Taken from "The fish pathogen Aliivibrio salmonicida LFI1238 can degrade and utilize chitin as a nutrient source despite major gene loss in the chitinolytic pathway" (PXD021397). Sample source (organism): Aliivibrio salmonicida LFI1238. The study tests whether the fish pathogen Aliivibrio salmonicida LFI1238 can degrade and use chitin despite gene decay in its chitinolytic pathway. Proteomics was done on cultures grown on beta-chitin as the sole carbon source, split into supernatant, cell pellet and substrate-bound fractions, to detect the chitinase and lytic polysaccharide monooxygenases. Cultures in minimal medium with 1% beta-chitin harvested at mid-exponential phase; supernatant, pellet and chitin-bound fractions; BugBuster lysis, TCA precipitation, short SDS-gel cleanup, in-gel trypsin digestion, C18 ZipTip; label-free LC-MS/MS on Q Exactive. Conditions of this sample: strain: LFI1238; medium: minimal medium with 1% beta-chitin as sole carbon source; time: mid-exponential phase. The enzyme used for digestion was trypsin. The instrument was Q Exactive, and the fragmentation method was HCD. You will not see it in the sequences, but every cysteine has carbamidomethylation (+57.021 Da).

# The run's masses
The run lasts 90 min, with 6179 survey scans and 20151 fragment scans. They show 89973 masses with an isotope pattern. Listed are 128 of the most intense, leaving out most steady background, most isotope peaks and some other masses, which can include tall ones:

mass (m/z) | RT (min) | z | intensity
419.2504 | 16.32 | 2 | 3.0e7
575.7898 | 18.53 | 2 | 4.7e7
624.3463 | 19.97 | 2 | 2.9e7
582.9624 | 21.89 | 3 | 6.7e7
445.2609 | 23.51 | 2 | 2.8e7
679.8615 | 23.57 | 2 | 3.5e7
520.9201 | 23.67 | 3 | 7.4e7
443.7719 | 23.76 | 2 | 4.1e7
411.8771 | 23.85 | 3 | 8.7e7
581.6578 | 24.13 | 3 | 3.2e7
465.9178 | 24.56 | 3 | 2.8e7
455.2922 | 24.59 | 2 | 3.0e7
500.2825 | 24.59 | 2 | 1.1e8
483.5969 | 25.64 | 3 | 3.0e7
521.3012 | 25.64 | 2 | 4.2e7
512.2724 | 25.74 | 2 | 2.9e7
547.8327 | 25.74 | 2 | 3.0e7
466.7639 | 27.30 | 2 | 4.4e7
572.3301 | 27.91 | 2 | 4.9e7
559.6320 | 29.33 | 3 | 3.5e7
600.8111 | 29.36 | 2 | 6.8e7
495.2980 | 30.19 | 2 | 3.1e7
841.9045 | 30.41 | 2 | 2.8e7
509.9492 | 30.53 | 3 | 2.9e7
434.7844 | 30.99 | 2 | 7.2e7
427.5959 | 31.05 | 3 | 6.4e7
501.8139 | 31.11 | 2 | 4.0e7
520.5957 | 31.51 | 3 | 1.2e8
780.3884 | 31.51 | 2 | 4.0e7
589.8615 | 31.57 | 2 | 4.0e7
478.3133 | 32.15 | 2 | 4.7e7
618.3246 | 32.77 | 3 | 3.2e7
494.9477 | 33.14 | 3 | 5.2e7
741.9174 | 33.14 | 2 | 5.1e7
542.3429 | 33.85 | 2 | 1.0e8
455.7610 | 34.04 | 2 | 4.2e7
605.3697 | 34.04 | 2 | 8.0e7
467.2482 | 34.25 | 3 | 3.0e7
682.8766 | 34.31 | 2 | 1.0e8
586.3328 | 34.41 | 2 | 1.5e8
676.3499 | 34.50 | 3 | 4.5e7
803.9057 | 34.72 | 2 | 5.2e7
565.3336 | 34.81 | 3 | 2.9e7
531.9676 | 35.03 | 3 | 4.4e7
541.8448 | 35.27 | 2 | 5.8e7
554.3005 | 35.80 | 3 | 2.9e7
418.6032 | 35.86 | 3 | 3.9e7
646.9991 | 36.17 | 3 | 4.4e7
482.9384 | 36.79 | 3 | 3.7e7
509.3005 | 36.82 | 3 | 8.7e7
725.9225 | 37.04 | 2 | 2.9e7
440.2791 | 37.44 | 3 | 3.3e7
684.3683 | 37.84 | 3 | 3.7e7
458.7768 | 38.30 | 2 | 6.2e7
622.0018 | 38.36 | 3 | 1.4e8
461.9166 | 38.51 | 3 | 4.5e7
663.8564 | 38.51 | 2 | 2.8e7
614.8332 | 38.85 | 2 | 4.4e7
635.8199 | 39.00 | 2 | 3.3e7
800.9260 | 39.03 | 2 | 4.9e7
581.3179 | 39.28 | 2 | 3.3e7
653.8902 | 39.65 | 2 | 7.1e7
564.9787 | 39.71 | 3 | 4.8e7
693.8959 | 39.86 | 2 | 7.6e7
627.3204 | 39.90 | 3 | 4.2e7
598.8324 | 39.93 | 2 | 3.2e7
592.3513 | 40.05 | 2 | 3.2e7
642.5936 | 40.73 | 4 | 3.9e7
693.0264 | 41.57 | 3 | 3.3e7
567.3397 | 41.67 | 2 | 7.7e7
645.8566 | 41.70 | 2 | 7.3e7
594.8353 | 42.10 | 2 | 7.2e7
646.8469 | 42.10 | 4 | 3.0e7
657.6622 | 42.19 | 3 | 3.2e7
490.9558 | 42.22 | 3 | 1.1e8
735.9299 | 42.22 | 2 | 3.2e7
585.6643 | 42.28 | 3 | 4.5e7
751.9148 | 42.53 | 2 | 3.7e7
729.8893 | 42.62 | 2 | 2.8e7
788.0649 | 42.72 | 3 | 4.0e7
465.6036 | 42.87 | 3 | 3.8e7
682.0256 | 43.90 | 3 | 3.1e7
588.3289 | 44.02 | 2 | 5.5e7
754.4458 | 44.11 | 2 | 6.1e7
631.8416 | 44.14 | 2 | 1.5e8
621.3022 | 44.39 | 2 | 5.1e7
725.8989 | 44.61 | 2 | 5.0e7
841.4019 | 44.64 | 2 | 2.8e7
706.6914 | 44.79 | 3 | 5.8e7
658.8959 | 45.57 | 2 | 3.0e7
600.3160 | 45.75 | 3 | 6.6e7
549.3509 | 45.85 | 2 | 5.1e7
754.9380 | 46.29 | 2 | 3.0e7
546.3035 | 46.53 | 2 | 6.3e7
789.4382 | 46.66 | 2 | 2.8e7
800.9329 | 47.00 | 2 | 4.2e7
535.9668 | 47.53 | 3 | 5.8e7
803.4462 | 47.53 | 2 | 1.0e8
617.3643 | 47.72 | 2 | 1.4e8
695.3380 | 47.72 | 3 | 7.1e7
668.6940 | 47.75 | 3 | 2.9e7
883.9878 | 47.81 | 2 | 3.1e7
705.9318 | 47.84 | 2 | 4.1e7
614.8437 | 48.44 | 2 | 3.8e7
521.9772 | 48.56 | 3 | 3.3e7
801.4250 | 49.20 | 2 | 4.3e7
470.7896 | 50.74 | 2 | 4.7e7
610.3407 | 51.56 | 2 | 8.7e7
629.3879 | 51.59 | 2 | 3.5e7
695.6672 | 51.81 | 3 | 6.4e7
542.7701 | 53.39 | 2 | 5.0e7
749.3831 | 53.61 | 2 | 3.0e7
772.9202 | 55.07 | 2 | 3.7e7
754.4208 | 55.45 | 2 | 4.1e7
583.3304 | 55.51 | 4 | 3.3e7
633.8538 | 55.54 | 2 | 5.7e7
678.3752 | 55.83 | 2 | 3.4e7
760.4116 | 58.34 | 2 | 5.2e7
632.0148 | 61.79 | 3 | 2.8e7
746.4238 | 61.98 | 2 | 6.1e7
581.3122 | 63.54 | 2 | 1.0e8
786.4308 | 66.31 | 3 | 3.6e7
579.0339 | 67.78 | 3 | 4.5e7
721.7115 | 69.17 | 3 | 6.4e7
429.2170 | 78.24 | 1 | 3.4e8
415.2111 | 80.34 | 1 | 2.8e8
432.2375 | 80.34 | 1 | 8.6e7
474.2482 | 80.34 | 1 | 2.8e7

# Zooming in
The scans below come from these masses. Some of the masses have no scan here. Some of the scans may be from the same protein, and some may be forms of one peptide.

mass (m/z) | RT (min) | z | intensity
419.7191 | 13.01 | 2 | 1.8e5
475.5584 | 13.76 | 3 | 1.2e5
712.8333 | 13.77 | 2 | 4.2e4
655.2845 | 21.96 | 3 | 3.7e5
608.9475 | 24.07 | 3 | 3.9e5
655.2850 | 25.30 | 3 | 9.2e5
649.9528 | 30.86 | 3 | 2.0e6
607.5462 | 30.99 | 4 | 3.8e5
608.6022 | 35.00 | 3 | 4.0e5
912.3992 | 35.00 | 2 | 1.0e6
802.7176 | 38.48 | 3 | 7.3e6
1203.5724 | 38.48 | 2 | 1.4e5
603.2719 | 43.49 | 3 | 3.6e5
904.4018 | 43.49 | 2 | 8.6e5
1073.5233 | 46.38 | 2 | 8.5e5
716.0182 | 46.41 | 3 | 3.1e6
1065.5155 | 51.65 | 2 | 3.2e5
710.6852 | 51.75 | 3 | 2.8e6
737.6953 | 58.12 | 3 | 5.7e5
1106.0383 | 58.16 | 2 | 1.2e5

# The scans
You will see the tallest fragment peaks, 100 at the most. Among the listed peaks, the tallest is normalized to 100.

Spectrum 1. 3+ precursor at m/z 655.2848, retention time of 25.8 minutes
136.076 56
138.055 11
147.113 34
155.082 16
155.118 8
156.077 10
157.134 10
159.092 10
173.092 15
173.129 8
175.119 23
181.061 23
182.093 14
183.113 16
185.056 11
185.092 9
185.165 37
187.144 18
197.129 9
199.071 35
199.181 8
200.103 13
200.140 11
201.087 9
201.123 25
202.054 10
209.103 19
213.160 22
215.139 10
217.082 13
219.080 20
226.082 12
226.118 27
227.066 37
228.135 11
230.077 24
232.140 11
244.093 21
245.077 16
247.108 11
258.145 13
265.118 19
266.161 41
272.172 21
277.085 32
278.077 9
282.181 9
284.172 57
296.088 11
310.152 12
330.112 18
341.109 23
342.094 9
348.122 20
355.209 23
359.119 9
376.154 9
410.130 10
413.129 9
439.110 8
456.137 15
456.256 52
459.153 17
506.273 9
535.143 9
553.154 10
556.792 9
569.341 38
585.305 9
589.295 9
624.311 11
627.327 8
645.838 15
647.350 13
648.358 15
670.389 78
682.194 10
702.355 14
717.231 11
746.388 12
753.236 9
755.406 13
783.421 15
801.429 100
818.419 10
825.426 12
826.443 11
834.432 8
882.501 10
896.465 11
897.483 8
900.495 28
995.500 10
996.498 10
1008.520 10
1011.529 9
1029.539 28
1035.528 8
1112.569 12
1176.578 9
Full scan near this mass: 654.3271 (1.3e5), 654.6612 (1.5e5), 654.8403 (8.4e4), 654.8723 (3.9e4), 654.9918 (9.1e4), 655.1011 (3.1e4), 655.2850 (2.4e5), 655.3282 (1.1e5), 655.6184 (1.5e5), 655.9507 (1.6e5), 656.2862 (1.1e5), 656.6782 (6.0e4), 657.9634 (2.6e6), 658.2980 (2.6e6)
Suggested sequence: EDNDNEAM(+15.99)EVMTITAHK, 99%
Peak assignments:
| m/z | ion |
|---|---|
| 147.113 | y1 |
| 284.172 | y2 |
| 355.209 | y3 |
| 456.256 | y4 |
| 569.341 | y5 |
| 670.389 | y6 |
| 801.429 | y7 |
| 900.495 | y8 |
| 1029.539 | y9 |
| 1176.578 | y10 |
| 624.311 | y11^2 |
| 245.077 | b2 |
| 359.119 | b3 |
| 717.231 | b6 |
| 266.161 | y2-18 |
| 783.421 | y7-18 |
| 1011.529 | y9-18 |
| 506.273 | y9-18^2 |
| 227.066 | b2-18 |
| 341.109 | b3-18 |
| 342.094 | b3-17 |
| 456.137 | b4-18 |
| 217.082 | a2 |
| 310.152 | int(TAH) |
| 330.112 | int(EAM(+15.99)-18) |
| 348.122 | int(EAM(+15.99)) |
| 376.154 | int(M(+15.99)EV) |

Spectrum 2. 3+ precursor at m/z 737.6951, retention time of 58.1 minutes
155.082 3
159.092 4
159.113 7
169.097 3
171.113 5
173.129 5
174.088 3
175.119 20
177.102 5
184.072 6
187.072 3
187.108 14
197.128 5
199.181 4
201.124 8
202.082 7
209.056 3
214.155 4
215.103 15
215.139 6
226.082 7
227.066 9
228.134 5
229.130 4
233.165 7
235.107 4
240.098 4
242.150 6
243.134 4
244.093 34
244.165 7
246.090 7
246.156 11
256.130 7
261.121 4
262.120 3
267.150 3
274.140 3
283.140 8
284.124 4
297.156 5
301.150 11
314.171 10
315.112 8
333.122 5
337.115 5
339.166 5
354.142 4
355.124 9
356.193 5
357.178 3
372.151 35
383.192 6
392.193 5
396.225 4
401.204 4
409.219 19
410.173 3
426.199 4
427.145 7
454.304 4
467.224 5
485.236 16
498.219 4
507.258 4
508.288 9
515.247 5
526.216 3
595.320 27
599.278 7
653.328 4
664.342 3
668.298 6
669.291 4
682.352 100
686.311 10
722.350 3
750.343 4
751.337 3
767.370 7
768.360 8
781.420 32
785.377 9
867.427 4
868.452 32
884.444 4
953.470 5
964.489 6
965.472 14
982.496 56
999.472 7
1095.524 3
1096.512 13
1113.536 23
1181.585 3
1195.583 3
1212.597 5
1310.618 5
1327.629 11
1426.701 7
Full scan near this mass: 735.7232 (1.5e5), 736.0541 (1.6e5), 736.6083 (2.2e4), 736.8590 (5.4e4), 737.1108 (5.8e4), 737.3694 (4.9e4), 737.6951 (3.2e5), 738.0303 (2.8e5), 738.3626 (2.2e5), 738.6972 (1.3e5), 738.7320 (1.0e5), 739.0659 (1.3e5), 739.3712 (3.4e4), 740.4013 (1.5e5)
Suggested sequence: DQQLNSVVDVMNSVSSVYAR, 99%
Peak assignments:
| m/z | ion |
|---|---|
| 175.119 | y1 |
| 246.156 | y2 |
| 409.219 | y3 |
| 508.288 | y4 |
| 595.320 | y5 |
| 682.352 | y6 |
| 781.420 | y7 |
| 868.452 | y8 |
| 982.496 | y9 |
| 1113.536 | y10 |
| 1212.597 | y11 |
| 1327.629 | y12 |
| 1426.701 | y13 |
| 244.093 | b2 |
| 372.151 | b3 |
| 485.236 | b4 |
| 599.278 | b5 |
| 686.311 | b6 |
| 785.377 | b7 |
| 884.444 | b8 |
| 999.472 | b9 |
| 229.130 | y2-17 |
| 392.193 | y3-17 |
| 664.342 | y6-18 |
| 964.489 | y9-18 |
| 965.472 | y9-17 |
| 1095.524 | y10-18 |
| 1096.512 | y10-17 |
| 1195.583 | y11-17 |
| 226.082 | b2-18 |
| 227.066 | b2-17 |
| 354.142 | b3-18 |
| 355.124 | b3-17 |
| 467.224 | b4-18 |
| 668.298 | b6-18 |
| 767.370 | b7-18 |
| 768.360 | b7-17 |
| 867.427 | b8-17 |
| 159.113 | int(SV-28) |
| 169.097 | int(SV-18) |
| 174.088 | int(NS-28) |
| 184.072 | int(NS-18) |
| 187.108 | int(SV) |
| 202.082 | int(NS) |
| 214.155 | int(QL-28) |
| 215.103 | int(VD) |
| 228.134 | int(LN) |
| 235.107 | int(YA) |
| 242.150 | int(QL) |
| 246.090 | int(MN) |
| 256.130 | int(SVS-18) |
| 274.140 | int(SVS) |
| 283.140 | int(NSV-18) |
| 301.150 | int(NSV) |
| 314.171 | int(VVD) |
| 315.112 | int(MNS-18) |
| 333.122 | int(MNS) |
| 356.193 | int(QLN) |
| 401.204 | int(SVVD) |

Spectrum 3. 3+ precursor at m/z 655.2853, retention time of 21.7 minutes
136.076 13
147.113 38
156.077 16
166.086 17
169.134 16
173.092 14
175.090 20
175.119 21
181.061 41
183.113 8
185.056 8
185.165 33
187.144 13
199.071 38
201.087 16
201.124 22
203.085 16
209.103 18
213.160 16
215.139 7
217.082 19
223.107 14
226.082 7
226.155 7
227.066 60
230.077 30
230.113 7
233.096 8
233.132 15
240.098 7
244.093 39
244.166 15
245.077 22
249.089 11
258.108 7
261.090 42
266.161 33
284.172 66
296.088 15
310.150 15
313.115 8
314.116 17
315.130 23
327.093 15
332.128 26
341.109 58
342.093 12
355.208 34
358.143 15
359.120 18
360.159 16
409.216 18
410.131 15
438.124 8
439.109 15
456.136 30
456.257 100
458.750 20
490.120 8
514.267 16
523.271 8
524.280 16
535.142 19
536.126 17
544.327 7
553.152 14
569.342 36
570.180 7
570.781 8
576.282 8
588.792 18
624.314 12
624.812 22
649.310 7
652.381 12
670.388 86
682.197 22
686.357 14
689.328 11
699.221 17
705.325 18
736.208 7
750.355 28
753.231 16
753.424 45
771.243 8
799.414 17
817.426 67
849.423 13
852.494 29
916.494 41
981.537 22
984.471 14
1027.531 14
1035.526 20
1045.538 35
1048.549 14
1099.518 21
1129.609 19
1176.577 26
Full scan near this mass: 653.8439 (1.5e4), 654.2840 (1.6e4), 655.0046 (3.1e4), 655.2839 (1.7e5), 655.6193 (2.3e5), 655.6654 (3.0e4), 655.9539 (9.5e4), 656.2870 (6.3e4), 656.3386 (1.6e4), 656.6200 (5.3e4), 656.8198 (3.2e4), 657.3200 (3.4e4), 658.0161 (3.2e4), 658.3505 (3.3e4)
The same precursor as scan 1, but 4 min earlier. A modification may sit on another residue here, which would move the fragments between the two sites. Recurring here: that scan's y1, y2, y3, y4, y5, y6, y10 and y11^2.
Suggested sequence: EDNDNEAMEVM(+15.99)TITAHK, 99%
Peak assignments:
| m/z | ion |
|---|---|
| 147.113 | y1 |
| 284.172 | y2 |
| 355.208 | y3 |
| 456.257 | y4 |
| 569.342 | y5 |
| 670.388 | y6 |
| 817.426 | y7 |
| 409.216 | y7^2 |
| 916.494 | y8 |
| 458.750 | y8^2 |
| 1045.538 | y9 |
| 523.271 | y9^2 |
| 1176.577 | y10 |
| 588.792 | y10^2 |
| 624.314 | y11^2 |
| 245.077 | b2 |
| 359.120 | b3 |
| 266.161 | y2-18 |
| 652.381 | y6-18 |
| 753.424 | y7-64 |
| 799.414 | y7-18 |
| 852.494 | y8-64 |
| 981.537 | y9-64 |
| 1027.531 | y9-18 |
| 514.267 | y9-18^2 |
| 227.066 | b2-18 |
| 341.109 | b3-18 |
| 342.093 | b3-17 |
| 456.136 | b4-18 |
| 570.180 | b5-18 |
| 699.221 | b6-18 |
| 771.243 | b7-17 |
| 217.082 | a2 |
| 173.092 | int(TA) |
| 175.090 | int(AM-28) |
| 187.144 | int(TI-28) |
| 201.087 | int(EA) |
| 203.085 | int(AM) |
| 209.103 | int(AH) |
| 215.139 | int(TI) |
| 226.082 | int(NE-18) |
| 230.077 | int(DN) |
| 233.096 | int(ME-28) |
| 244.093 | int(NE) |
| 249.089 | int(M(+15.99)T) |
| 261.090 | int(ME) |
| 310.150 | int(TAH) |
| 314.116 | int(EAM-18) |
| 315.130 | int(NEA) |
| 332.128 | int(EAM) |
| 360.159 | int(MEV) |

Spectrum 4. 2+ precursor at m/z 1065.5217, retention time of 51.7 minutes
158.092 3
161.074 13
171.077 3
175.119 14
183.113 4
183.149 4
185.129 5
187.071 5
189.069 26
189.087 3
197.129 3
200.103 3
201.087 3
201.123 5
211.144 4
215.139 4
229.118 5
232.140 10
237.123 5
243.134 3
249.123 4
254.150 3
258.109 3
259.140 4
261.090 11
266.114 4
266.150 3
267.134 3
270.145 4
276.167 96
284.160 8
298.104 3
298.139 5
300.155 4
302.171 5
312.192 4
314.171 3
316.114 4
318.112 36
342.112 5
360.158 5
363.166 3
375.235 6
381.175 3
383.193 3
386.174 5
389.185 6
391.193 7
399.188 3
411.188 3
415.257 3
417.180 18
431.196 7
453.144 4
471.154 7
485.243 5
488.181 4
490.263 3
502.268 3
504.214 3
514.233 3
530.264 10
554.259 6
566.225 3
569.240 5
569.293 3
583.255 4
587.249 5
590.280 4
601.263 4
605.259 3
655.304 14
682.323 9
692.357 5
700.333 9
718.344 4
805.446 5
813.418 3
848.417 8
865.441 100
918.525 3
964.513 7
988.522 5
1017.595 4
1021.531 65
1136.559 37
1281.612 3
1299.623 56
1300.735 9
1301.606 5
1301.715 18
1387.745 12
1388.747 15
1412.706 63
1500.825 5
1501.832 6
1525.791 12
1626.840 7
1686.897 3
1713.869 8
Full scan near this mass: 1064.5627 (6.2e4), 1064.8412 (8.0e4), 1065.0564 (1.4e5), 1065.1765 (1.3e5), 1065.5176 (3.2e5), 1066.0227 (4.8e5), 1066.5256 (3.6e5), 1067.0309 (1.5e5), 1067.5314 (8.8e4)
Suggested sequence: GMEVSTILYDGVPITYDTR, 99%
Peak assignments:
| m/z | ion |
|---|---|
| 175.119 | y1 |
| 276.167 | y2 |
| 391.193 | y3 |
| 554.259 | y4 |
| 655.304 | y5 |
| 865.441 | y7 |
| 964.513 | y8 |
| 1021.531 | y9 |
| 1136.559 | y10 |
| 1299.623 | y11 |
| 1412.706 | y12 |
| 1525.791 | y13 |
| 1626.840 | y14 |
| 1713.869 | y15 |
| 189.069 | b2 |
| 318.112 | b3 |
| 417.180 | b4 |
| 504.214 | b5 |
| 605.259 | b6 |
| 718.344 | b7 |
| 158.092 | y1-17 |
| 259.140 | y2-17 |
| 848.417 | y7-17 |
| 502.268 | y9-18^2 |
| 1281.612 | y11-18 |
| 587.249 | b6-18 |
| 700.333 | b7-18 |
| 813.418 | b8-18 |
| 161.074 | a2 |
| 389.185 | a4 |
| 171.077 | int(ST-18) |
| 183.149 | int(PI-28) |
| 189.087 | int(ST) |
| 197.129 | int(VP) |
| 201.123 | int(EV-28) |
| 211.144 | int(PI) |
| 215.139 | int(TI) |
| 229.118 | int(EV) |
| 254.150 | int(GVP) |
| 261.090 | int(ME) |
| 284.160 | int(STI-18) |
| 302.171 | int(STI) |
| 312.192 | int(PIT) |
| 360.158 | int(MEV) |
| 415.257 | int(STIL) |
| 590.280 | int(PITYD) |

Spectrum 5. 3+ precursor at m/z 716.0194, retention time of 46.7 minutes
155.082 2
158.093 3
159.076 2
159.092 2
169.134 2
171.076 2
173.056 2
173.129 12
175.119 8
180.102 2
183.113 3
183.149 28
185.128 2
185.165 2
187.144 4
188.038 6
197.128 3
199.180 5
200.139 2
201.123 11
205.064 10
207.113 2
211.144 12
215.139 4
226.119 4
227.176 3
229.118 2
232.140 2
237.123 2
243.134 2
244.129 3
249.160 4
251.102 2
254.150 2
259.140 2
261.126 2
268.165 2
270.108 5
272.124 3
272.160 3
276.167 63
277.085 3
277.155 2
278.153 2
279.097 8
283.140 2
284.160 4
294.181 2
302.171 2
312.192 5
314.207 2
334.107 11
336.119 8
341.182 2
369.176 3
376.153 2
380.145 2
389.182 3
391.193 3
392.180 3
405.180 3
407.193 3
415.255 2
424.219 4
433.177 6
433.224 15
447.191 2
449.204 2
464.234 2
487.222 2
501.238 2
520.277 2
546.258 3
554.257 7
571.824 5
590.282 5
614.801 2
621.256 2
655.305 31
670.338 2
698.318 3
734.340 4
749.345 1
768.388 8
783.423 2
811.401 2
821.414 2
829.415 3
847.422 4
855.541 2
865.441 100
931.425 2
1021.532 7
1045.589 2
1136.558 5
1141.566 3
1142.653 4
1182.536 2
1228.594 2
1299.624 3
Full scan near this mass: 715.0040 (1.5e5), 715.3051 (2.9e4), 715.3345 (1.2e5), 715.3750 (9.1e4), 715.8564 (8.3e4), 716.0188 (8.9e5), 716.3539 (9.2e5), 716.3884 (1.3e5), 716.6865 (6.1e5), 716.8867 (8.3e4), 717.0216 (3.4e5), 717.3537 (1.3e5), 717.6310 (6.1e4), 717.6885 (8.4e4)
Compared with scan 4, the neutral mass is about 16.01 Da heavier. The peaks in common include scan 4's y2, y3, y4, y5, y7, y9, y10 and y11. Shifted by that mass: that scan's b4 to 433.177, b6 to 621.256, b7 to 734.340.
Suggested sequence: GM(+15.99)EVSTILYDGVPITYDTR, 99%
Peak assignments:
| m/z | ion |
|---|---|
| 175.119 | y1 |
| 276.167 | y2 |
| 391.193 | y3 |
| 554.257 | y4 |
| 655.305 | y5 |
| 768.388 | y6 |
| 865.441 | y7 |
| 433.224 | y7^2 |
| 1021.532 | y9 |
| 1136.558 | y10 |
| 1299.624 | y11 |
| 205.064 | b2 |
| 334.107 | b3 |
| 433.177 | b4 |
| 621.256 | b6 |
| 734.340 | b7 |
| 847.422 | b8 |
| 1182.536 | b11 |
| 158.093 | y1-17 |
| 259.140 | y2-17 |
| 424.219 | y7-18^2 |
| 270.108 | b3-64 |
| 369.176 | b4-64 |
| 670.338 | b7-64 |
| 783.423 | b8-64 |
| 829.415 | b8-18 |
| 405.180 | a4 |
| 169.134 | int(VP-28) |
| 173.056 | int(DG) |
| 183.149 | int(PI-28) |
| 187.144 | int(TI-28) |
| 197.128 | int(VP) |
| 199.180 | int(IL-28) |
| 201.123 | int(EV-28) |
| 211.144 | int(PI) |
| 215.139 | int(TI) |
| 227.176 | int(IL) |
| 229.118 | int(EV) |
| 249.160 | int(LY-28) |
| 251.102 | int(YD-28) |
| 254.150 | int(GVP) |
| 272.124 | int(DGV) |
| 277.085 | int(M(+15.99)E) |
| 277.155 | int(LY) |
| 279.097 | int(YD) |
| 284.160 | int(STI-18) |
| 294.181 | int(PIT-18) |
| 302.171 | int(STI) |
| 312.192 | int(PIT) |
| 336.119 | int(YDG) |
| 376.153 | int(M(+15.99)EV) |
| 380.145 | int(TYD) |
| 392.180 | int(LYD) |
| 415.255 | int(STIL) |
| 449.204 | int(LYDG) |
| 590.282 | int(PITYD) |

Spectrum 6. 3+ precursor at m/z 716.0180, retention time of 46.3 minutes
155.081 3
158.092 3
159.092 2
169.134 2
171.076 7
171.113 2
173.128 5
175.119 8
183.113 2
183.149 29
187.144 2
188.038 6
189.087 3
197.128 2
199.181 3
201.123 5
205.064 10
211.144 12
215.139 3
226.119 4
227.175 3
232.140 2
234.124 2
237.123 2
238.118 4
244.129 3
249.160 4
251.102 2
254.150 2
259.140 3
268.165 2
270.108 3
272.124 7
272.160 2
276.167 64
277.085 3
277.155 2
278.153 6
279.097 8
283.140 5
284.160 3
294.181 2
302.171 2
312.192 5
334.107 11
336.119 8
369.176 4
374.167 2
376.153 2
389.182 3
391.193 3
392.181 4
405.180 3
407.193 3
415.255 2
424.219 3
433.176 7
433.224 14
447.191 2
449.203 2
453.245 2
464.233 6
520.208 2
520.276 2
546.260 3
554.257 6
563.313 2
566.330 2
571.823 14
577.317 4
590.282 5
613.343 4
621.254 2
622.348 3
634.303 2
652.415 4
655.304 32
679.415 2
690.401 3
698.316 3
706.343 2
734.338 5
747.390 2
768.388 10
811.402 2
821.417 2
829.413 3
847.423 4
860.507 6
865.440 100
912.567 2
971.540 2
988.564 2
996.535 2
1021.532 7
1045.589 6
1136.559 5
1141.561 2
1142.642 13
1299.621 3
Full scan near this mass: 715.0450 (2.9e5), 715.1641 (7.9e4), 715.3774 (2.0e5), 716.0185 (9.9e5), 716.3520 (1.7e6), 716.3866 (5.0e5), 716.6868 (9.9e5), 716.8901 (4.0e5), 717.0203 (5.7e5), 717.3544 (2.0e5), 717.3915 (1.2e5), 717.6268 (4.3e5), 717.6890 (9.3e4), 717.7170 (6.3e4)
The same precursor as scan 5 and at about the same time. Recurring here: scan 5's y4, y5, y6, y7, y7^2, y9, y10 and y11.
Suggested sequence: GM(+15.99)EVSTILYDGVPITYDTR, 99%
Peak assignments:
| m/z | ion |
|---|---|
| 175.119 | y1 |
| 276.167 | y2 |
| 391.193 | y3 |
| 554.257 | y4 |
| 655.304 | y5 |
| 768.388 | y6 |
| 865.440 | y7 |
| 433.224 | y7^2 |
| 1021.532 | y9 |
| 1136.559 | y10 |
| 1299.621 | y11 |
| 205.064 | b2 |
| 334.107 | b3 |
| 433.176 | b4 |
| 520.208 | b5 |
| 621.254 | b6 |
| 734.338 | b7 |
| 847.423 | b8 |
| 158.092 | y1-17 |
| 259.140 | y2-17 |
| 374.167 | y3-17 |
| 424.219 | y7-18^2 |
| 270.108 | b3-64 |
| 369.176 | b4-64 |
| 829.413 | b8-18 |
| 405.180 | a4 |
| 706.343 | a7 |
| 169.134 | int(VP-28) |
| 171.076 | int(ST-18) |
| 183.149 | int(PI-28) |
| 187.144 | int(TI-28) |
| 189.087 | int(ST) |
| 197.128 | int(VP) |
| 199.181 | int(IL-28) |
| 211.144 | int(PI) |
| 215.139 | int(TI) |
| 227.175 | int(IL) |
| 249.160 | int(LY-28) |
| 251.102 | int(YD-28) |
| 254.150 | int(GVP) |
| 272.124 | int(DGV) |
| 277.085 | int(M(+15.99)E) |
| 277.155 | int(LY) |
| 279.097 | int(YD) |
| 284.160 | int(STI-18) |
| 294.181 | int(PIT-18) |
| 302.171 | int(STI) |
| 312.192 | int(PIT) |
| 336.119 | int(YDG) |
| 376.153 | int(M(+15.99)EV) |
| 392.181 | int(LYD) |
| 415.255 | int(STIL) |
| 449.203 | int(LYDG) |
| 590.282 | int(PITYD) |

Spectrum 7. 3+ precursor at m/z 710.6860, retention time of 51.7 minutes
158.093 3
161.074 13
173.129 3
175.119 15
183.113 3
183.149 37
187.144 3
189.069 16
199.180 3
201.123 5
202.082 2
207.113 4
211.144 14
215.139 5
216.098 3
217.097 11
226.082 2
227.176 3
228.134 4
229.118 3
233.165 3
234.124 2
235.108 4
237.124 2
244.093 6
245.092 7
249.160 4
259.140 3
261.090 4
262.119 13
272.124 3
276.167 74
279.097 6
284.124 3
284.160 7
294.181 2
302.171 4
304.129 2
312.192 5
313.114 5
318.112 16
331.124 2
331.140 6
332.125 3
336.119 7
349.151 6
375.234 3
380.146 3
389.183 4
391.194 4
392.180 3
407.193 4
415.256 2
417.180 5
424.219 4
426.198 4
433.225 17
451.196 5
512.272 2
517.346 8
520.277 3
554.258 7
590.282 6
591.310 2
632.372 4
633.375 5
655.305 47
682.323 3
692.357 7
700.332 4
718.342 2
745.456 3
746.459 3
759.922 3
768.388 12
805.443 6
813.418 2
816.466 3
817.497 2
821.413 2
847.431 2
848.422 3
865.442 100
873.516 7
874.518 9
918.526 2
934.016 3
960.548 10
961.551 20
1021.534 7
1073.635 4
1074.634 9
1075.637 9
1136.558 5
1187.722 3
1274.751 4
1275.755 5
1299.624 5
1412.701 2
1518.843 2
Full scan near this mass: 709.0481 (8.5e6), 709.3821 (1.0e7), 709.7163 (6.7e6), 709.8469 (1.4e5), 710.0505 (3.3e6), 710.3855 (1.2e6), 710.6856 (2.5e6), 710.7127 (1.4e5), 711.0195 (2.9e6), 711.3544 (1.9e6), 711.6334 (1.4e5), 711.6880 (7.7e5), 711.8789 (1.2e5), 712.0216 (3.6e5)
Same neutral mass as scan 4, at another charge and at about the same time. The peaks in common include that scan's y3, y4, y5, y7, y9, y10, y11 and y12.
Suggested sequence: GMEVSTILYDGVPITYDTR, 99%
Peak assignments:
| m/z | ion |
|---|---|
| 175.119 | y1 |
| 276.167 | y2 |
| 391.194 | y3 |
| 554.258 | y4 |
| 655.305 | y5 |
| 768.388 | y6 |
| 865.442 | y7 |
| 433.225 | y7^2 |
| 1021.534 | y9 |
| 1136.558 | y10 |
| 1299.624 | y11 |
| 1412.701 | y12 |
| 189.069 | b2 |
| 318.112 | b3 |
| 417.180 | b4 |
| 718.342 | b7 |
| 158.093 | y1-17 |
| 259.140 | y2-17 |
| 847.431 | y7-18 |
| 848.422 | y7-17 |
| 424.219 | y7-18^2 |
| 700.332 | b7-18 |
| 813.418 | b8-18 |
| 161.074 | a2 |
| 389.183 | a4 |
| 183.149 | int(PI-28) |
| 187.144 | int(TI-28) |
| 199.180 | int(IL-28) |
| 201.123 | int(EV-28) |
| 211.144 | int(PI) |
| 215.139 | int(TI) |
| 227.176 | int(IL) |
| 229.118 | int(EV) |
| 261.090 | int(ME) |
| 272.124 | int(DGV) |
| 279.097 | int(YD) |
| 284.160 | int(STI-18) |
| 294.181 | int(PIT-18) |
| 302.171 | int(STI) |
| 312.192 | int(PIT) |
| 336.119 | int(YDG) |
| 380.146 | int(TYD) |
| 392.180 | int(LYD) |
| 415.256 | int(STIL) |
| 590.282 | int(PITYD) |

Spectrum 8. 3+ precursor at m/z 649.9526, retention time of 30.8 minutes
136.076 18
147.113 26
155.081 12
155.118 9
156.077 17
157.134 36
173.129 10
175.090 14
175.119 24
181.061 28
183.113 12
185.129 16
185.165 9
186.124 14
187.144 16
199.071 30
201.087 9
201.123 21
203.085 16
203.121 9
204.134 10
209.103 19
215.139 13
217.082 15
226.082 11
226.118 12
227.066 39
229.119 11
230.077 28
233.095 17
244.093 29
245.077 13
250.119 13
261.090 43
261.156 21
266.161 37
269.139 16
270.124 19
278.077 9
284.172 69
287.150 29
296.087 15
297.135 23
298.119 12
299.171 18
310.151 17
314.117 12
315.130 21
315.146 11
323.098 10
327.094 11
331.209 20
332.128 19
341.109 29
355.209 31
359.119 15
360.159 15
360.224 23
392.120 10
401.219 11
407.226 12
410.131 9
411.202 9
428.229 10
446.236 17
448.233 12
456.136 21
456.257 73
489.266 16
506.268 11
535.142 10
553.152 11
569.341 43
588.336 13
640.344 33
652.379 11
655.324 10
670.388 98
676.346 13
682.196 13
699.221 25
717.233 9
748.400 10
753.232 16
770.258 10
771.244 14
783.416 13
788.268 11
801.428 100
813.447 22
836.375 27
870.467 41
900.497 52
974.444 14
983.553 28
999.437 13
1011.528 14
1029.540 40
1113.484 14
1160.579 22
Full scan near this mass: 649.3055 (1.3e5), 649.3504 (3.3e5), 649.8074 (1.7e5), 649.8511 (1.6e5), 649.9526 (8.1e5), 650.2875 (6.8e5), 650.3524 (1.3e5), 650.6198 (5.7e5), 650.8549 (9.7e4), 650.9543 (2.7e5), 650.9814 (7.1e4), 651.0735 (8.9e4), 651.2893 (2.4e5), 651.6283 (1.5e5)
Compared with scan 1, this peptide measures about 16.00 Da lighter. The peaks in common include scan 1's y2, y3, y4, y5, y6, y7, y8 and y9. Shifted by that mass: scan 1's y10 to 1160.579.
Suggested sequence: EDNDNEAMEVMTITAHK, 99%
Peak assignments:
| m/z | ion |
|---|---|
| 147.113 | y1 |
| 284.172 | y2 |
| 355.209 | y3 |
| 456.257 | y4 |
| 569.341 | y5 |
| 670.388 | y6 |
| 801.428 | y7 |
| 401.219 | y7^2 |
| 900.497 | y8 |
| 1029.540 | y9 |
| 1160.579 | y10 |
| 245.077 | b2 |
| 359.119 | b3 |
| 717.233 | b6 |
| 788.268 | b7 |
| 266.161 | y2-18 |
| 652.379 | y6-18 |
| 783.416 | y7-18 |
| 1011.528 | y9-18 |
| 506.268 | y9-18^2 |
| 227.066 | b2-18 |
| 341.109 | b3-18 |
| 456.136 | b4-18 |
| 699.221 | b6-18 |
| 770.258 | b7-18 |
| 771.244 | b7-17 |
| 217.082 | a2 |
| 310.151 | int(TAH) |
| 314.117 | int(EAM-18) |
| 315.130 | int(NEA) |
| 332.128 | int(EAM) |
| 360.159 | int(MEV) |

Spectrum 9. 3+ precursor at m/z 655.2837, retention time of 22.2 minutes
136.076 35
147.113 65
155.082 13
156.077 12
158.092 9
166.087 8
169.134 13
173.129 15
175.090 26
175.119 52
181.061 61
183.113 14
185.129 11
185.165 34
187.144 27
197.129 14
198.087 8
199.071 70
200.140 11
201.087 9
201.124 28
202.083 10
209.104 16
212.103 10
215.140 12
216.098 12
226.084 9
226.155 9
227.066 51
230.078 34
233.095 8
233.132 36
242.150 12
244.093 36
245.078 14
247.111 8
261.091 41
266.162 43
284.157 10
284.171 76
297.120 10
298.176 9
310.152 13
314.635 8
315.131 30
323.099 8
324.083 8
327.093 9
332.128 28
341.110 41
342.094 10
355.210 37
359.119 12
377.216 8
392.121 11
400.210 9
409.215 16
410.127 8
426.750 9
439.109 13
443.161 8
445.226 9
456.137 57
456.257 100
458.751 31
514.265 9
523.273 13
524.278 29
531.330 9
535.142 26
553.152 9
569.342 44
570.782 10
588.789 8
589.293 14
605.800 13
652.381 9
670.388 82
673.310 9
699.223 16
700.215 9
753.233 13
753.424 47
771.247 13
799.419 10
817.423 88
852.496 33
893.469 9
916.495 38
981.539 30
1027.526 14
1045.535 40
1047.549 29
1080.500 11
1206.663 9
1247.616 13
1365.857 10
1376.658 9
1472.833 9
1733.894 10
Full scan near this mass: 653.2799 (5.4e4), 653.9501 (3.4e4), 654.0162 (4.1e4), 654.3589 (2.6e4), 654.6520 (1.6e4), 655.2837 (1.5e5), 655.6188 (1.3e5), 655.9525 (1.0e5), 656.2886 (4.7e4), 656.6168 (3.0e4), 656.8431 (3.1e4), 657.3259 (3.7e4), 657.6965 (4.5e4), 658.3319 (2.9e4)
The same precursor as scan 1, but 4 min earlier. A modification may sit on another residue here, which would move the fragments between the two sites. The peaks in common include scan 1's b2, b3, y1, y2, y3, y4, y5 and y6.
Suggested sequence: EDNDNEAMEVM(+15.99)TITAHK, 99%
Peak assignments:
| m/z | ion |
|---|---|
| 147.113 | y1 |
| 284.171 | y2 |
| 355.210 | y3 |
| 456.257 | y4 |
| 569.342 | y5 |
| 670.388 | y6 |
| 817.423 | y7 |
| 409.215 | y7^2 |
| 916.495 | y8 |
| 458.751 | y8^2 |
| 1045.535 | y9 |
| 523.273 | y9^2 |
| 588.789 | y10^2 |
| 1247.616 | y11 |
| 1376.658 | y12 |
| 245.078 | b2 |
| 359.119 | b3 |
| 266.162 | y2-18 |
| 652.381 | y6-18 |
| 753.424 | y7-64 |
| 799.419 | y7-18 |
| 377.216 | y7-64^2 |
| 400.210 | y7-18^2 |
| 852.496 | y8-64 |
| 426.750 | y8-64^2 |
| 981.539 | y9-64 |
| 1027.526 | y9-18 |
| 514.265 | y9-18^2 |
| 227.066 | b2-18 |
| 341.110 | b3-18 |
| 342.094 | b3-17 |
| 456.137 | b4-18 |
| 699.223 | b6-18 |
| 771.247 | b7-17 |
| 187.144 | int(TI-28) |
| 197.129 | int(TI-18) |
| 201.087 | int(EA) |
| 202.083 | int(DN-28) |
| 209.104 | int(AH) |
| 215.140 | int(TI) |
| 216.098 | int(NE-28) |
| 226.084 | int(NE-18) |
| 230.078 | int(DN) |
| 233.095 | int(ME-28) |
| 244.093 | int(NE) |
| 247.111 | int(VM(+15.99)) |
| 261.091 | int(ME) |
| 297.120 | int(NEA-18) |
| 310.152 | int(TAH) |
| 315.131 | int(NEA) |
| 332.128 | int(EAM) |

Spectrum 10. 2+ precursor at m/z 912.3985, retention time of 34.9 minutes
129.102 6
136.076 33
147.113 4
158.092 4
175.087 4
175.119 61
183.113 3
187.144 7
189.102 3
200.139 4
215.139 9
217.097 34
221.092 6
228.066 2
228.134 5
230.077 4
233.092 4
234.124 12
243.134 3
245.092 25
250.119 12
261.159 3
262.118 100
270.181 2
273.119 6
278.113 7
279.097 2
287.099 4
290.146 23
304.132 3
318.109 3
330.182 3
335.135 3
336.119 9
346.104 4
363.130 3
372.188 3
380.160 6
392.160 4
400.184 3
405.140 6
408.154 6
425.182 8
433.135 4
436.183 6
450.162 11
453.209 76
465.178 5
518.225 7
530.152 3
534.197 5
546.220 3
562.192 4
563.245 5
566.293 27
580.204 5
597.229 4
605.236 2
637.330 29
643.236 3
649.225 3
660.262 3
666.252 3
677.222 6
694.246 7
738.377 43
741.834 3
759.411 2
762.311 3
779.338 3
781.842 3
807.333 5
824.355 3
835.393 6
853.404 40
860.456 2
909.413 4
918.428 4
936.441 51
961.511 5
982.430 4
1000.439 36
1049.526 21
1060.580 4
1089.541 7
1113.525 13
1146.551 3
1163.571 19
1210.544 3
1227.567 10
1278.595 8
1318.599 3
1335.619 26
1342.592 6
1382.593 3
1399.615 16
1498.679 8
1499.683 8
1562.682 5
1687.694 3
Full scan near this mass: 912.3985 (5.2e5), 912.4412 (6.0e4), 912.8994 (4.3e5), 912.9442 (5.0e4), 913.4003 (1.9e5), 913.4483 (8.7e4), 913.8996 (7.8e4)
Suggested sequence: FNYGDNLM(+15.99)DTAIYDR, 99%
Peak assignments:
| m/z | ion |
|---|---|
| 175.119 | y1 |
| 290.146 | y2 |
| 453.209 | y3 |
| 566.293 | y4 |
| 637.330 | y5 |
| 738.377 | y6 |
| 853.404 | y7 |
| 1000.439 | y8 |
| 1113.525 | y9 |
| 1227.567 | y10 |
| 1342.592 | y11 |
| 1399.615 | y12 |
| 1562.682 | y13 |
| 781.842 | y13^2 |
| 262.118 | b2 |
| 425.182 | b3 |
| 597.229 | b5 |
| 824.355 | b7 |
| 158.092 | y1-17 |
| 273.119 | y2-17 |
| 436.183 | y3-17 |
| 835.393 | y7-18 |
| 936.441 | y8-64 |
| 982.430 | y8-18 |
| 1049.526 | y9-64 |
| 1163.571 | y10-64 |
| 1210.544 | y10-17 |
| 1278.595 | y11-64 |
| 1335.619 | y12-64 |
| 1382.593 | y12-17 |
| 1498.679 | y13-64 |
| 245.092 | b2-17 |
| 408.154 | b3-17 |
| 465.178 | b4-17 |
| 580.204 | b5-17 |
| 694.246 | b6-17 |
| 807.333 | b7-17 |
| 234.124 | a2 |
| 200.139 | int(NL-28) |
| 221.092 | int(YG) |
| 228.134 | int(NL) |
| 230.077 | int(DN) |
| 250.119 | int(NY-28) |
| 278.113 | int(NY) |
| 279.097 | int(YD) |
| 287.099 | int(GDN) |
| 335.135 | int(NYG) |
| 336.119 | int(YGD) |
| 400.184 | int(GDNL) |
| 450.162 | int(NYGD) |
| 136.076 | immonium Y |
| 1499.683 | y13-64 13C |

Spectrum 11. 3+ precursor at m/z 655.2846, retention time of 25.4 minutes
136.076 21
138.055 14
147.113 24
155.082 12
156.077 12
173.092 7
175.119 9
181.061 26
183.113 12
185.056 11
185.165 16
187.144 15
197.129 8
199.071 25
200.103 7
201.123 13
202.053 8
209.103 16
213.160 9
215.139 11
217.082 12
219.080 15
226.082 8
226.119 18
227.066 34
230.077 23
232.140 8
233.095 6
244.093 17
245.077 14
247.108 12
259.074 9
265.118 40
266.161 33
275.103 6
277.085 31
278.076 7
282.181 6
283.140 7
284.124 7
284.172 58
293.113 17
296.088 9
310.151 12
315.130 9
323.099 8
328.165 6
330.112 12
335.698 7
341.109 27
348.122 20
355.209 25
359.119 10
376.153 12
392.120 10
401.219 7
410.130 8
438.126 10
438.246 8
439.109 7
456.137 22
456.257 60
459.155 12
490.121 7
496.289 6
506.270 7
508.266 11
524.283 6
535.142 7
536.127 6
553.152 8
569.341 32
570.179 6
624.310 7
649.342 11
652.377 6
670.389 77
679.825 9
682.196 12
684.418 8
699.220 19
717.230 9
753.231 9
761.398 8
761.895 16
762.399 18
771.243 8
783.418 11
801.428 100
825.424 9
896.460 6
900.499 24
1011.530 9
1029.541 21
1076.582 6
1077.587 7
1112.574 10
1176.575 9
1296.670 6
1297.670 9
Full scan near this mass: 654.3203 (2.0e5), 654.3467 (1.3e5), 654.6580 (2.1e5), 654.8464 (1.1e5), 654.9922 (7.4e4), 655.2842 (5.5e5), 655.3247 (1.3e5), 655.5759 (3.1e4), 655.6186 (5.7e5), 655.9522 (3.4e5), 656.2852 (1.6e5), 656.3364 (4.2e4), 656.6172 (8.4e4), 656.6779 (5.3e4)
Same precursor as scan 1 and at about the same time. The peaks in common include scan 1's y4, y5, y6, y7, y8, y9, y10 and y11^2.
Suggested sequence: EDNDNEAM(+15.99)EVMTITAHK, 99%
Peak assignments:
| m/z | ion |
|---|---|
| 147.113 | y1 |
| 284.172 | y2 |
| 355.209 | y3 |
| 456.257 | y4 |
| 569.341 | y5 |
| 670.389 | y6 |
| 335.698 | y6^2 |
| 801.428 | y7 |
| 401.219 | y7^2 |
| 900.499 | y8 |
| 1029.541 | y9 |
| 1176.575 | y10 |
| 624.310 | y11^2 |
| 245.077 | b2 |
| 359.119 | b3 |
| 717.230 | b6 |
| 266.161 | y2-18 |
| 438.246 | y4-18 |
| 652.377 | y6-18 |
| 783.418 | y7-18 |
| 1011.530 | y9-18 |
| 506.270 | y9-18^2 |
| 1112.574 | y10-64 |
| 679.825 | y12-18^2 |
| 227.066 | b2-18 |
| 341.109 | b3-18 |
| 456.137 | b4-18 |
| 570.179 | b5-18 |
| 699.220 | b6-18 |
| 771.243 | b7-17 |
| 217.082 | a2 |
| 155.082 | int(TA-18) |
| 173.092 | int(TA) |
| 187.144 | int(TI-28) |
| 197.129 | int(TI-18) |
| 209.103 | int(AH) |
| 215.139 | int(TI) |
| 219.080 | int(AM(+15.99)) |
| 226.082 | int(NE-18) |
| 230.077 | int(DN) |
| 233.095 | int(MT) |
| 244.093 | int(NE) |
| 259.074 | int(M(+15.99)E-18) |
| 277.085 | int(M(+15.99)E) |
| 310.151 | int(TAH) |
| 315.130 | int(NEA) |
| 330.112 | int(EAM(+15.99)-18) |
| 348.122 | int(EAM(+15.99)) |
| 376.153 | int(M(+15.99)EV) |

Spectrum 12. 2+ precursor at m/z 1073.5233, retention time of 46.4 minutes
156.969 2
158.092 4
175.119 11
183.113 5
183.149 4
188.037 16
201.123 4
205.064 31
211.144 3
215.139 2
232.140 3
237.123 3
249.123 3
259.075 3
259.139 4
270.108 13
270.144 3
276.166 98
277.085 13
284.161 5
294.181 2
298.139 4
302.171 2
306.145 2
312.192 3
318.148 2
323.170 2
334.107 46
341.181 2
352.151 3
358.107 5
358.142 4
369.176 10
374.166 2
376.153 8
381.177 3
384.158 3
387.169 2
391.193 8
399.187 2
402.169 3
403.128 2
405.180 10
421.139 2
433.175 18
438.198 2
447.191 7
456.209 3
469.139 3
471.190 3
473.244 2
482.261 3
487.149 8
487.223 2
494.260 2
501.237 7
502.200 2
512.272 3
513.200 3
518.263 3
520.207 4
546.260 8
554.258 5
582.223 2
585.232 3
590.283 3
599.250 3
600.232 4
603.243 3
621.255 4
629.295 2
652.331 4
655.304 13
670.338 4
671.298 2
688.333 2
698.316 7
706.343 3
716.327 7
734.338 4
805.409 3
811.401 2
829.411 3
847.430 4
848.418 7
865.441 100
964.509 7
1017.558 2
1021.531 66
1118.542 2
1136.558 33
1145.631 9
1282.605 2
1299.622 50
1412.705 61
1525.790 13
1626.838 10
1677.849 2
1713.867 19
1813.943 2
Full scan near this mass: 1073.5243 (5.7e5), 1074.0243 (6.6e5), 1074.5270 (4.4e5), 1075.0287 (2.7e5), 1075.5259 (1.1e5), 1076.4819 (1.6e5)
The same neutral mass as scan 6, in a different charge state and at about the same time. Shared peaks include that scan's y2, y3, y4, y5, y7, y9, y10 and y11.
Suggested sequence: GM(+15.99)EVSTILYDGVPITYDTR, 99%
Peak assignments:
| m/z | ion |
|---|---|
| 175.119 | y1 |
| 276.166 | y2 |
| 391.193 | y3 |
| 554.258 | y4 |
| 655.304 | y5 |
| 865.441 | y7 |
| 964.509 | y8 |
| 1021.531 | y9 |
| 1136.558 | y10 |
| 1299.622 | y11 |
| 1412.705 | y12 |
| 1525.790 | y13 |
| 1626.838 | y14 |
| 1713.867 | y15 |
| 205.064 | b2 |
| 334.107 | b3 |
| 433.175 | b4 |
| 520.207 | b5 |
| 621.255 | b6 |
| 734.338 | b7 |
| 847.430 | b8 |
| 158.092 | y1-17 |
| 259.139 | y2-17 |
| 374.166 | y3-17 |
| 848.418 | y7-17 |
| 1118.542 | y10-18 |
| 1282.605 | y11-17 |
| 805.409 | y14-17^2 |
| 270.108 | b3-64 |
| 369.176 | b4-64 |
| 456.209 | b5-64 |
| 502.200 | b5-18 |
| 603.243 | b6-18 |
| 670.338 | b7-64 |
| 716.327 | b7-18 |
| 829.411 | b8-18 |
| 405.180 | a4 |
| 706.343 | a7 |
| 183.149 | int(PI-28) |
| 211.144 | int(PI) |
| 215.139 | int(TI) |
| 259.075 | int(M(+15.99)E-18) |
| 277.085 | int(M(+15.99)E) |
| 284.161 | int(STI-18) |
| 294.181 | int(PIT-18) |
| 302.171 | int(STI) |
| 312.192 | int(PIT) |
| 358.142 | int(M(+15.99)EV-18) |
| 376.153 | int(M(+15.99)EV) |
| 590.283 | int(PITYD) |

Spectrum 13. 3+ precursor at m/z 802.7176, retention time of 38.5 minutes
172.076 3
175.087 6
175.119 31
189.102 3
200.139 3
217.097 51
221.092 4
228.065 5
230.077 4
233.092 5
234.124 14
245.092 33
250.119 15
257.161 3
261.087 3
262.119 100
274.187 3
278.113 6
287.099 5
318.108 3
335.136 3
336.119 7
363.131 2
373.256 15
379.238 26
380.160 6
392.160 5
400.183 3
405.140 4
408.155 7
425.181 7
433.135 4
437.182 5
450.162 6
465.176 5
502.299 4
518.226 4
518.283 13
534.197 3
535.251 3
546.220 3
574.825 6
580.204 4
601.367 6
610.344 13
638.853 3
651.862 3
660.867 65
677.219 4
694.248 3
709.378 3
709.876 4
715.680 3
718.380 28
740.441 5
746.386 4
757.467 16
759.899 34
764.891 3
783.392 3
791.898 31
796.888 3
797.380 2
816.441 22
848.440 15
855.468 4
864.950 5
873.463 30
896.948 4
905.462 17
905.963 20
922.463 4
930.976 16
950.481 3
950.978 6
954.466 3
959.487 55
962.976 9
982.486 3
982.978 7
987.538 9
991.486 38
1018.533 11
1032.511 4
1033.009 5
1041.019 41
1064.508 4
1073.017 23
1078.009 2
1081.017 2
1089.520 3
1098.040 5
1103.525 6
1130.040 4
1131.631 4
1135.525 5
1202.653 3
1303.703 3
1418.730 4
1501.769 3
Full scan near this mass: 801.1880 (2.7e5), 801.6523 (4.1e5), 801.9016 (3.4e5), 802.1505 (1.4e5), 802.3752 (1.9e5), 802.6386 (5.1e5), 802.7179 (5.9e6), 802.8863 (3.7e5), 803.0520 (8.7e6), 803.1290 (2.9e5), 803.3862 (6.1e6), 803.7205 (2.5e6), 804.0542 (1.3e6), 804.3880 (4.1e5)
Against scan 10, this peptide measures about 582.35 Da heavier. Recurring here: scan 10's b2, b3 and y1. Shifted by that mass, divided by the ion's charge: scan 10's y13^2 to 1073.017 (y18^2 here).
Suggested sequence: FNYGDNLM(+15.99)DTAIYDRVEVVR, 99%
Peak assignments:
| m/z | ion |
|---|---|
| 175.119 | y1 |
| 274.187 | y2 |
| 373.256 | y3 |
| 502.299 | y4 |
| 601.367 | y5 |
| 757.467 | y6 |
| 379.238 | y6^2 |
| 518.283 | y8^2 |
| 574.825 | y9^2 |
| 610.344 | y10^2 |
| 660.867 | y11^2 |
| 718.380 | y12^2 |
| 791.898 | y13^2 |
| 848.440 | y14^2 |
| 905.462 | y15^2 |
| 962.976 | y16^2 |
| 991.486 | y17^2 |
| 1073.017 | y18^2 |
| 715.680 | y18^3 |
| 1130.040 | y19^2 |
| 262.119 | b2 |
| 425.181 | b3 |
| 257.161 | y2-17 |
| 740.441 | y6-17 |
| 855.468 | y7-17 |
| 1018.533 | y8-17 |
| 1202.653 | y10-17 |
| 1303.703 | y11-17 |
| 651.862 | y11-18^2 |
| 1418.730 | y12-17 |
| 709.378 | y12-18^2 |
| 759.899 | y13-64^2 |
| 783.392 | y13-17^2 |
| 816.441 | y14-64^2 |
| 873.463 | y15-64^2 |
| 896.948 | y15-17^2 |
| 930.976 | y16-64^2 |
| 954.466 | y16-17^2 |
| 959.487 | y17-64^2 |
| 982.486 | y17-18^2 |
| 982.978 | y17-17^2 |
| 1041.019 | y18-64^2 |
| 1064.508 | y18-17^2 |
| 1098.040 | y19-64^2 |
| 245.092 | b2-17 |
| 408.155 | b3-17 |
| 465.176 | b4-17 |
| 580.204 | b5-17 |
| 694.248 | b6-17 |
| 234.124 | a2 |
| 221.092 | int(YG) |
| 230.077 | int(DN) |
| 250.119 | int(NY-28) |
| 278.113 | int(NY) |
| 287.099 | int(GDN) |
| 335.136 | int(NYG) |
| 336.119 | int(YGD) |
| 400.183 | int(GDNL) |
| 450.162 | int(NYGD) |
| 709.876 | y12-18^2 13C |
| 905.963 | y15^2 13C |

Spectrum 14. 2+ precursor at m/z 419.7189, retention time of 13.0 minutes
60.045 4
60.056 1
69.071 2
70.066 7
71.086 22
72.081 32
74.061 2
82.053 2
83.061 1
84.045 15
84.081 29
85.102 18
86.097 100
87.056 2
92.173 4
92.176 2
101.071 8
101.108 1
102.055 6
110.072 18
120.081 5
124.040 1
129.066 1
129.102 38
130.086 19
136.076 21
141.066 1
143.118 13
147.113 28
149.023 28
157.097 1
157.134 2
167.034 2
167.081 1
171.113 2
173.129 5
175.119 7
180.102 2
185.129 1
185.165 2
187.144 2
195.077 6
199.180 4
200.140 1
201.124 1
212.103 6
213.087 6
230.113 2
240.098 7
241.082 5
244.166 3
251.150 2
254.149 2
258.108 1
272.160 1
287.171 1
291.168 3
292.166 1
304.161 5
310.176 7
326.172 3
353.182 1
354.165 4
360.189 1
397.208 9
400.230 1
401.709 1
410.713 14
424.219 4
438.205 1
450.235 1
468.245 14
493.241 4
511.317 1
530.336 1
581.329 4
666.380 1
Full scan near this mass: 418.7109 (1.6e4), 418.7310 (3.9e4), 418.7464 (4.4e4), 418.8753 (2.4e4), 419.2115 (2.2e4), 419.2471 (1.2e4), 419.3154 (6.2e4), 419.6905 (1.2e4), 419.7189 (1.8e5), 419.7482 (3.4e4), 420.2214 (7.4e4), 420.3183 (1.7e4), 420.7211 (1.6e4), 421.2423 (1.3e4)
Suggested sequence: QEIASYK, 99%
Peak assignments:
| m/z | ion |
|---|---|
| 147.113 | y1 |
| 310.176 | y2 |
| 397.208 | y3 |
| 468.245 | y4 |
| 581.329 | y5 |
| 291.168 | y5^2 |
| 258.108 | b2 |
| 129.102 | y1-18 |
| 130.086 | y1-17 |
| 292.166 | y2-18 |
| 450.235 | y4-18 |
| 240.098 | b2-18 |
| 241.082 | b2-17 |
| 353.182 | b3-18 |
| 354.165 | b3-17 |
| 424.219 | b4-18 |
| 101.071 | a1 |
| 230.113 | a2 |
| 410.713 | prec-18^2 |
| 157.134 | int(IA-28) |
| 185.129 | int(IA) |
| 254.149 | int(IAS-18) |
| 272.160 | int(IAS) |
| 60.045 | immonium S |
| 84.045 | immonium E-18 |
| 84.081 | immonium K-17 |
| 86.097 | immonium L/I |
| 101.108 | immonium K |
| 102.055 | immonium E |
| 136.076 | immonium Y |

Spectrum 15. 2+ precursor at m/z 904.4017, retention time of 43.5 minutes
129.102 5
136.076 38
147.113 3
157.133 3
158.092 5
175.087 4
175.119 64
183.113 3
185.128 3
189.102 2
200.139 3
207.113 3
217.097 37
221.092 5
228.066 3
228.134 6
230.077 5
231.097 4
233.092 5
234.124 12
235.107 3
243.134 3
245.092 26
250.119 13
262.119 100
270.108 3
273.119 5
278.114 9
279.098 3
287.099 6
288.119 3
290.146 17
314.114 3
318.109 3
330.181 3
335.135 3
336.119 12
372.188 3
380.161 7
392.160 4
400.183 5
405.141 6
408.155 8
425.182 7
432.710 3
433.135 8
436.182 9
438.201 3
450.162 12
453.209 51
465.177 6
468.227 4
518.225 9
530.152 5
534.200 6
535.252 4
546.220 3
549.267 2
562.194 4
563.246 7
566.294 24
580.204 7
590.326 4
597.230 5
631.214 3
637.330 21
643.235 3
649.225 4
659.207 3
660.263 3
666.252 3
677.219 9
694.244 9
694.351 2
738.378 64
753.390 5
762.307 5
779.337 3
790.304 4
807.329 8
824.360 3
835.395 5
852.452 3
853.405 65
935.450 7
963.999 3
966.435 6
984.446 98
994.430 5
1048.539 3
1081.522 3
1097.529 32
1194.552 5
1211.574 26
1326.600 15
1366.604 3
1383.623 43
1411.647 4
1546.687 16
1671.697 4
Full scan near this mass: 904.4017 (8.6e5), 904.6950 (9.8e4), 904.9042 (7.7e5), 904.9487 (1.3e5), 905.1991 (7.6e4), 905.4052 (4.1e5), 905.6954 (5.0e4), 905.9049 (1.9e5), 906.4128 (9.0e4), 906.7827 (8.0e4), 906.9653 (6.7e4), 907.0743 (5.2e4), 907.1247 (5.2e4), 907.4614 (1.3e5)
Compared with scan 10, this peptide measures about 15.99 Da lighter. The peaks in common include scan 10's b7, y1, y2, y3, y4, y5, y6 and y7. Moved by the same mass: scan 10's y8 to 984.446, y9 to 1097.529, y10 to 1211.574, y11 to 1326.600, y12 to 1383.623.
Suggested sequence: FNYGDNLMDTAIYDR, 99%
Peak assignments:
| m/z | ion |
|---|---|
| 175.119 | y1 |
| 290.146 | y2 |
| 453.209 | y3 |
| 566.294 | y4 |
| 637.330 | y5 |
| 738.378 | y6 |
| 853.405 | y7 |
| 984.446 | y8 |
| 1097.529 | y9 |
| 549.267 | y9^2 |
| 1211.574 | y10 |
| 1326.600 | y11 |
| 1383.623 | y12 |
| 1546.687 | y13 |
| 262.119 | b2 |
| 425.182 | b3 |
| 597.230 | b5 |
| 824.360 | b7 |
| 158.092 | y1-17 |
| 273.119 | y2-17 |
| 436.182 | y3-17 |
| 835.395 | y7-18 |
| 966.435 | y8-18 |
| 1194.552 | y10-17 |
| 1366.604 | y12-17 |
| 245.092 | b2-17 |
| 408.155 | b3-17 |
| 465.177 | b4-17 |
| 580.204 | b5-17 |
| 694.244 | b6-17 |
| 807.329 | b7-17 |
| 234.124 | a2 |
| 157.133 | int(AI-28) |
| 185.128 | int(AI) |
| 200.139 | int(NL-28) |
| 221.092 | int(YG) |
| 228.134 | int(NL) |
| 230.077 | int(DN) |
| 250.119 | int(NY-28) |
| 270.108 | int(DTA-18) |
| 278.114 | int(NY) |
| 279.098 | int(YD) |
| 287.099 | int(GDN) |
| 288.119 | int(DTA) |
| 335.135 | int(NYG) |
| 336.119 | int(YGD) |
| 400.183 | int(GDNL) |
| 450.162 | int(NYGD) |
| 136.076 | immonium Y |

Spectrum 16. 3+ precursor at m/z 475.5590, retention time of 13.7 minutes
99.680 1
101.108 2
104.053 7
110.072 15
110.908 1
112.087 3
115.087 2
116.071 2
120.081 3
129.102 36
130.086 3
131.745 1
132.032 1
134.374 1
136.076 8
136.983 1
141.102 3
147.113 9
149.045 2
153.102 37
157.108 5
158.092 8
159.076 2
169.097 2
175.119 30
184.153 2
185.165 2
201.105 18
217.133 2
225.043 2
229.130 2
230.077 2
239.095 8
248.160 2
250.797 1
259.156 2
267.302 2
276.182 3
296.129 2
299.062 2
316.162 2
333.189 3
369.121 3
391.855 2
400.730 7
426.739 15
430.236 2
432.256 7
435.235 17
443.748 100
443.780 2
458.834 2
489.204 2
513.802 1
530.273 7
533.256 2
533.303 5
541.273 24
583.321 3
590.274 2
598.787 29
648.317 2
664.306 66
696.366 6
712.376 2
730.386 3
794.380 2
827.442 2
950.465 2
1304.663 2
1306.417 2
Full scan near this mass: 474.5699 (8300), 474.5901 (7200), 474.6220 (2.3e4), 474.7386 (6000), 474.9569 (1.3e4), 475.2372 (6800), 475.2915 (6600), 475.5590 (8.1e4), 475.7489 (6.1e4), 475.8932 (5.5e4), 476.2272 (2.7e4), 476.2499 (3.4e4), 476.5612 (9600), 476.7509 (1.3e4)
Suggested sequence: PMDNDRYTVSAR, 99%
Peak assignments:
| m/z | ion |
|---|---|
| 175.119 | y1 |
| 333.189 | y3 |
| 432.256 | y4 |
| 533.303 | y5 |
| 696.366 | y6 |
| 426.739 | y7^2 |
| 541.273 | y9^2 |
| 598.787 | y10^2 |
| 664.306 | y11^2 |
| 157.108 | y1-18 |
| 158.092 | y1-17 |
| 229.130 | y2-17 |
| 316.162 | y3-17 |
| 950.465 | y8-17 |
| 590.274 | y10-17^2 |
| 201.105 | a2 |
| 159.076 | int(SA) |
| 230.077 | int(DN) |
| 104.053 | immonium M |
| 112.087 | immonium R-17 |
| 136.076 | immonium Y |

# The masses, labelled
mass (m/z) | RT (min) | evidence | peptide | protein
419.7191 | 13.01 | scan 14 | QEIASYK | TonB-dependent iron-siderophore receptor (B6EP95)
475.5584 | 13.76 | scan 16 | PMDNDRYTVSAR | TonB-dependent iron-siderophore receptor (B6EP95)
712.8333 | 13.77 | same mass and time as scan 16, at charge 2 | PMDNDRYTVSAR | TonB-dependent iron-siderophore receptor (B6EP95)
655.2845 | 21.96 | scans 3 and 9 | EDNDNEAMEVM(+15.99)TITAHK | TonB-dependent iron-siderophore receptor (B6EP95)
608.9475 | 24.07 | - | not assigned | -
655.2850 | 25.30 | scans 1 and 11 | EDNDNEAM(+15.99)EVMTITAHK | TonB-dependent iron-siderophore receptor (B6EP95)
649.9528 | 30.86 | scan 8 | EDNDNEAMEVMTITAHK | TonB-dependent iron-siderophore receptor (B6EP95)
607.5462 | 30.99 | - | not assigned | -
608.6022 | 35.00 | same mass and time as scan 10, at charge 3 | FNYGDNLM(+15.99)DTAIYDR | TonB-dependent iron-siderophore receptor (B6EP95)
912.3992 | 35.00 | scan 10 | FNYGDNLM(+15.99)DTAIYDR | TonB-dependent iron-siderophore receptor (B6EP95)
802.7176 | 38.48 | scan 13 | FNYGDNLM(+15.99)DTAIYDRVEVVR | TonB-dependent iron-siderophore receptor (B6EP95)
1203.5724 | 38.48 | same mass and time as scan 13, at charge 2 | FNYGDNLM(+15.99)DTAIYDRVEVVR | TonB-dependent iron-siderophore receptor (B6EP95)
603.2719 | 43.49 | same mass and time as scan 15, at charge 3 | FNYGDNLMDTAIYDR | TonB-dependent iron-siderophore receptor (B6EP95)
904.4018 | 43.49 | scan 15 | FNYGDNLMDTAIYDR | TonB-dependent iron-siderophore receptor (B6EP95)
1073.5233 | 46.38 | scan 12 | GM(+15.99)EVSTILYDGVPITYDTR | TonB-dependent iron-siderophore receptor (B6EP95)
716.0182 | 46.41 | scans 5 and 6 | GM(+15.99)EVSTILYDGVPITYDTR | TonB-dependent iron-siderophore receptor (B6EP95)
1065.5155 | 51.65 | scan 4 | GMEVSTILYDGVPITYDTR | TonB-dependent iron-siderophore receptor (B6EP95)
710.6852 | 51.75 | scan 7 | GMEVSTILYDGVPITYDTR | TonB-dependent iron-siderophore receptor (B6EP95)
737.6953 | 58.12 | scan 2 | DQQLNSVVDVMNSVSSVYAR | TonB-dependent iron-siderophore receptor (B6EP95)
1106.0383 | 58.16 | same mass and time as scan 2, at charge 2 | DQQLNSVVDVMNSVSSVYAR | TonB-dependent iron-siderophore receptor (B6EP95)

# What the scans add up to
- Scans 1, 2, 3, 4, 5, 6, 7, 8, 9, 10, 11, 12, 13, 14, 15 and 16: 7 peptides of TonB-dependent iron-siderophore receptor (VSAL_I0137, B6EP95). These scans cover residues 32-55 and 86-156 of its 721 residues.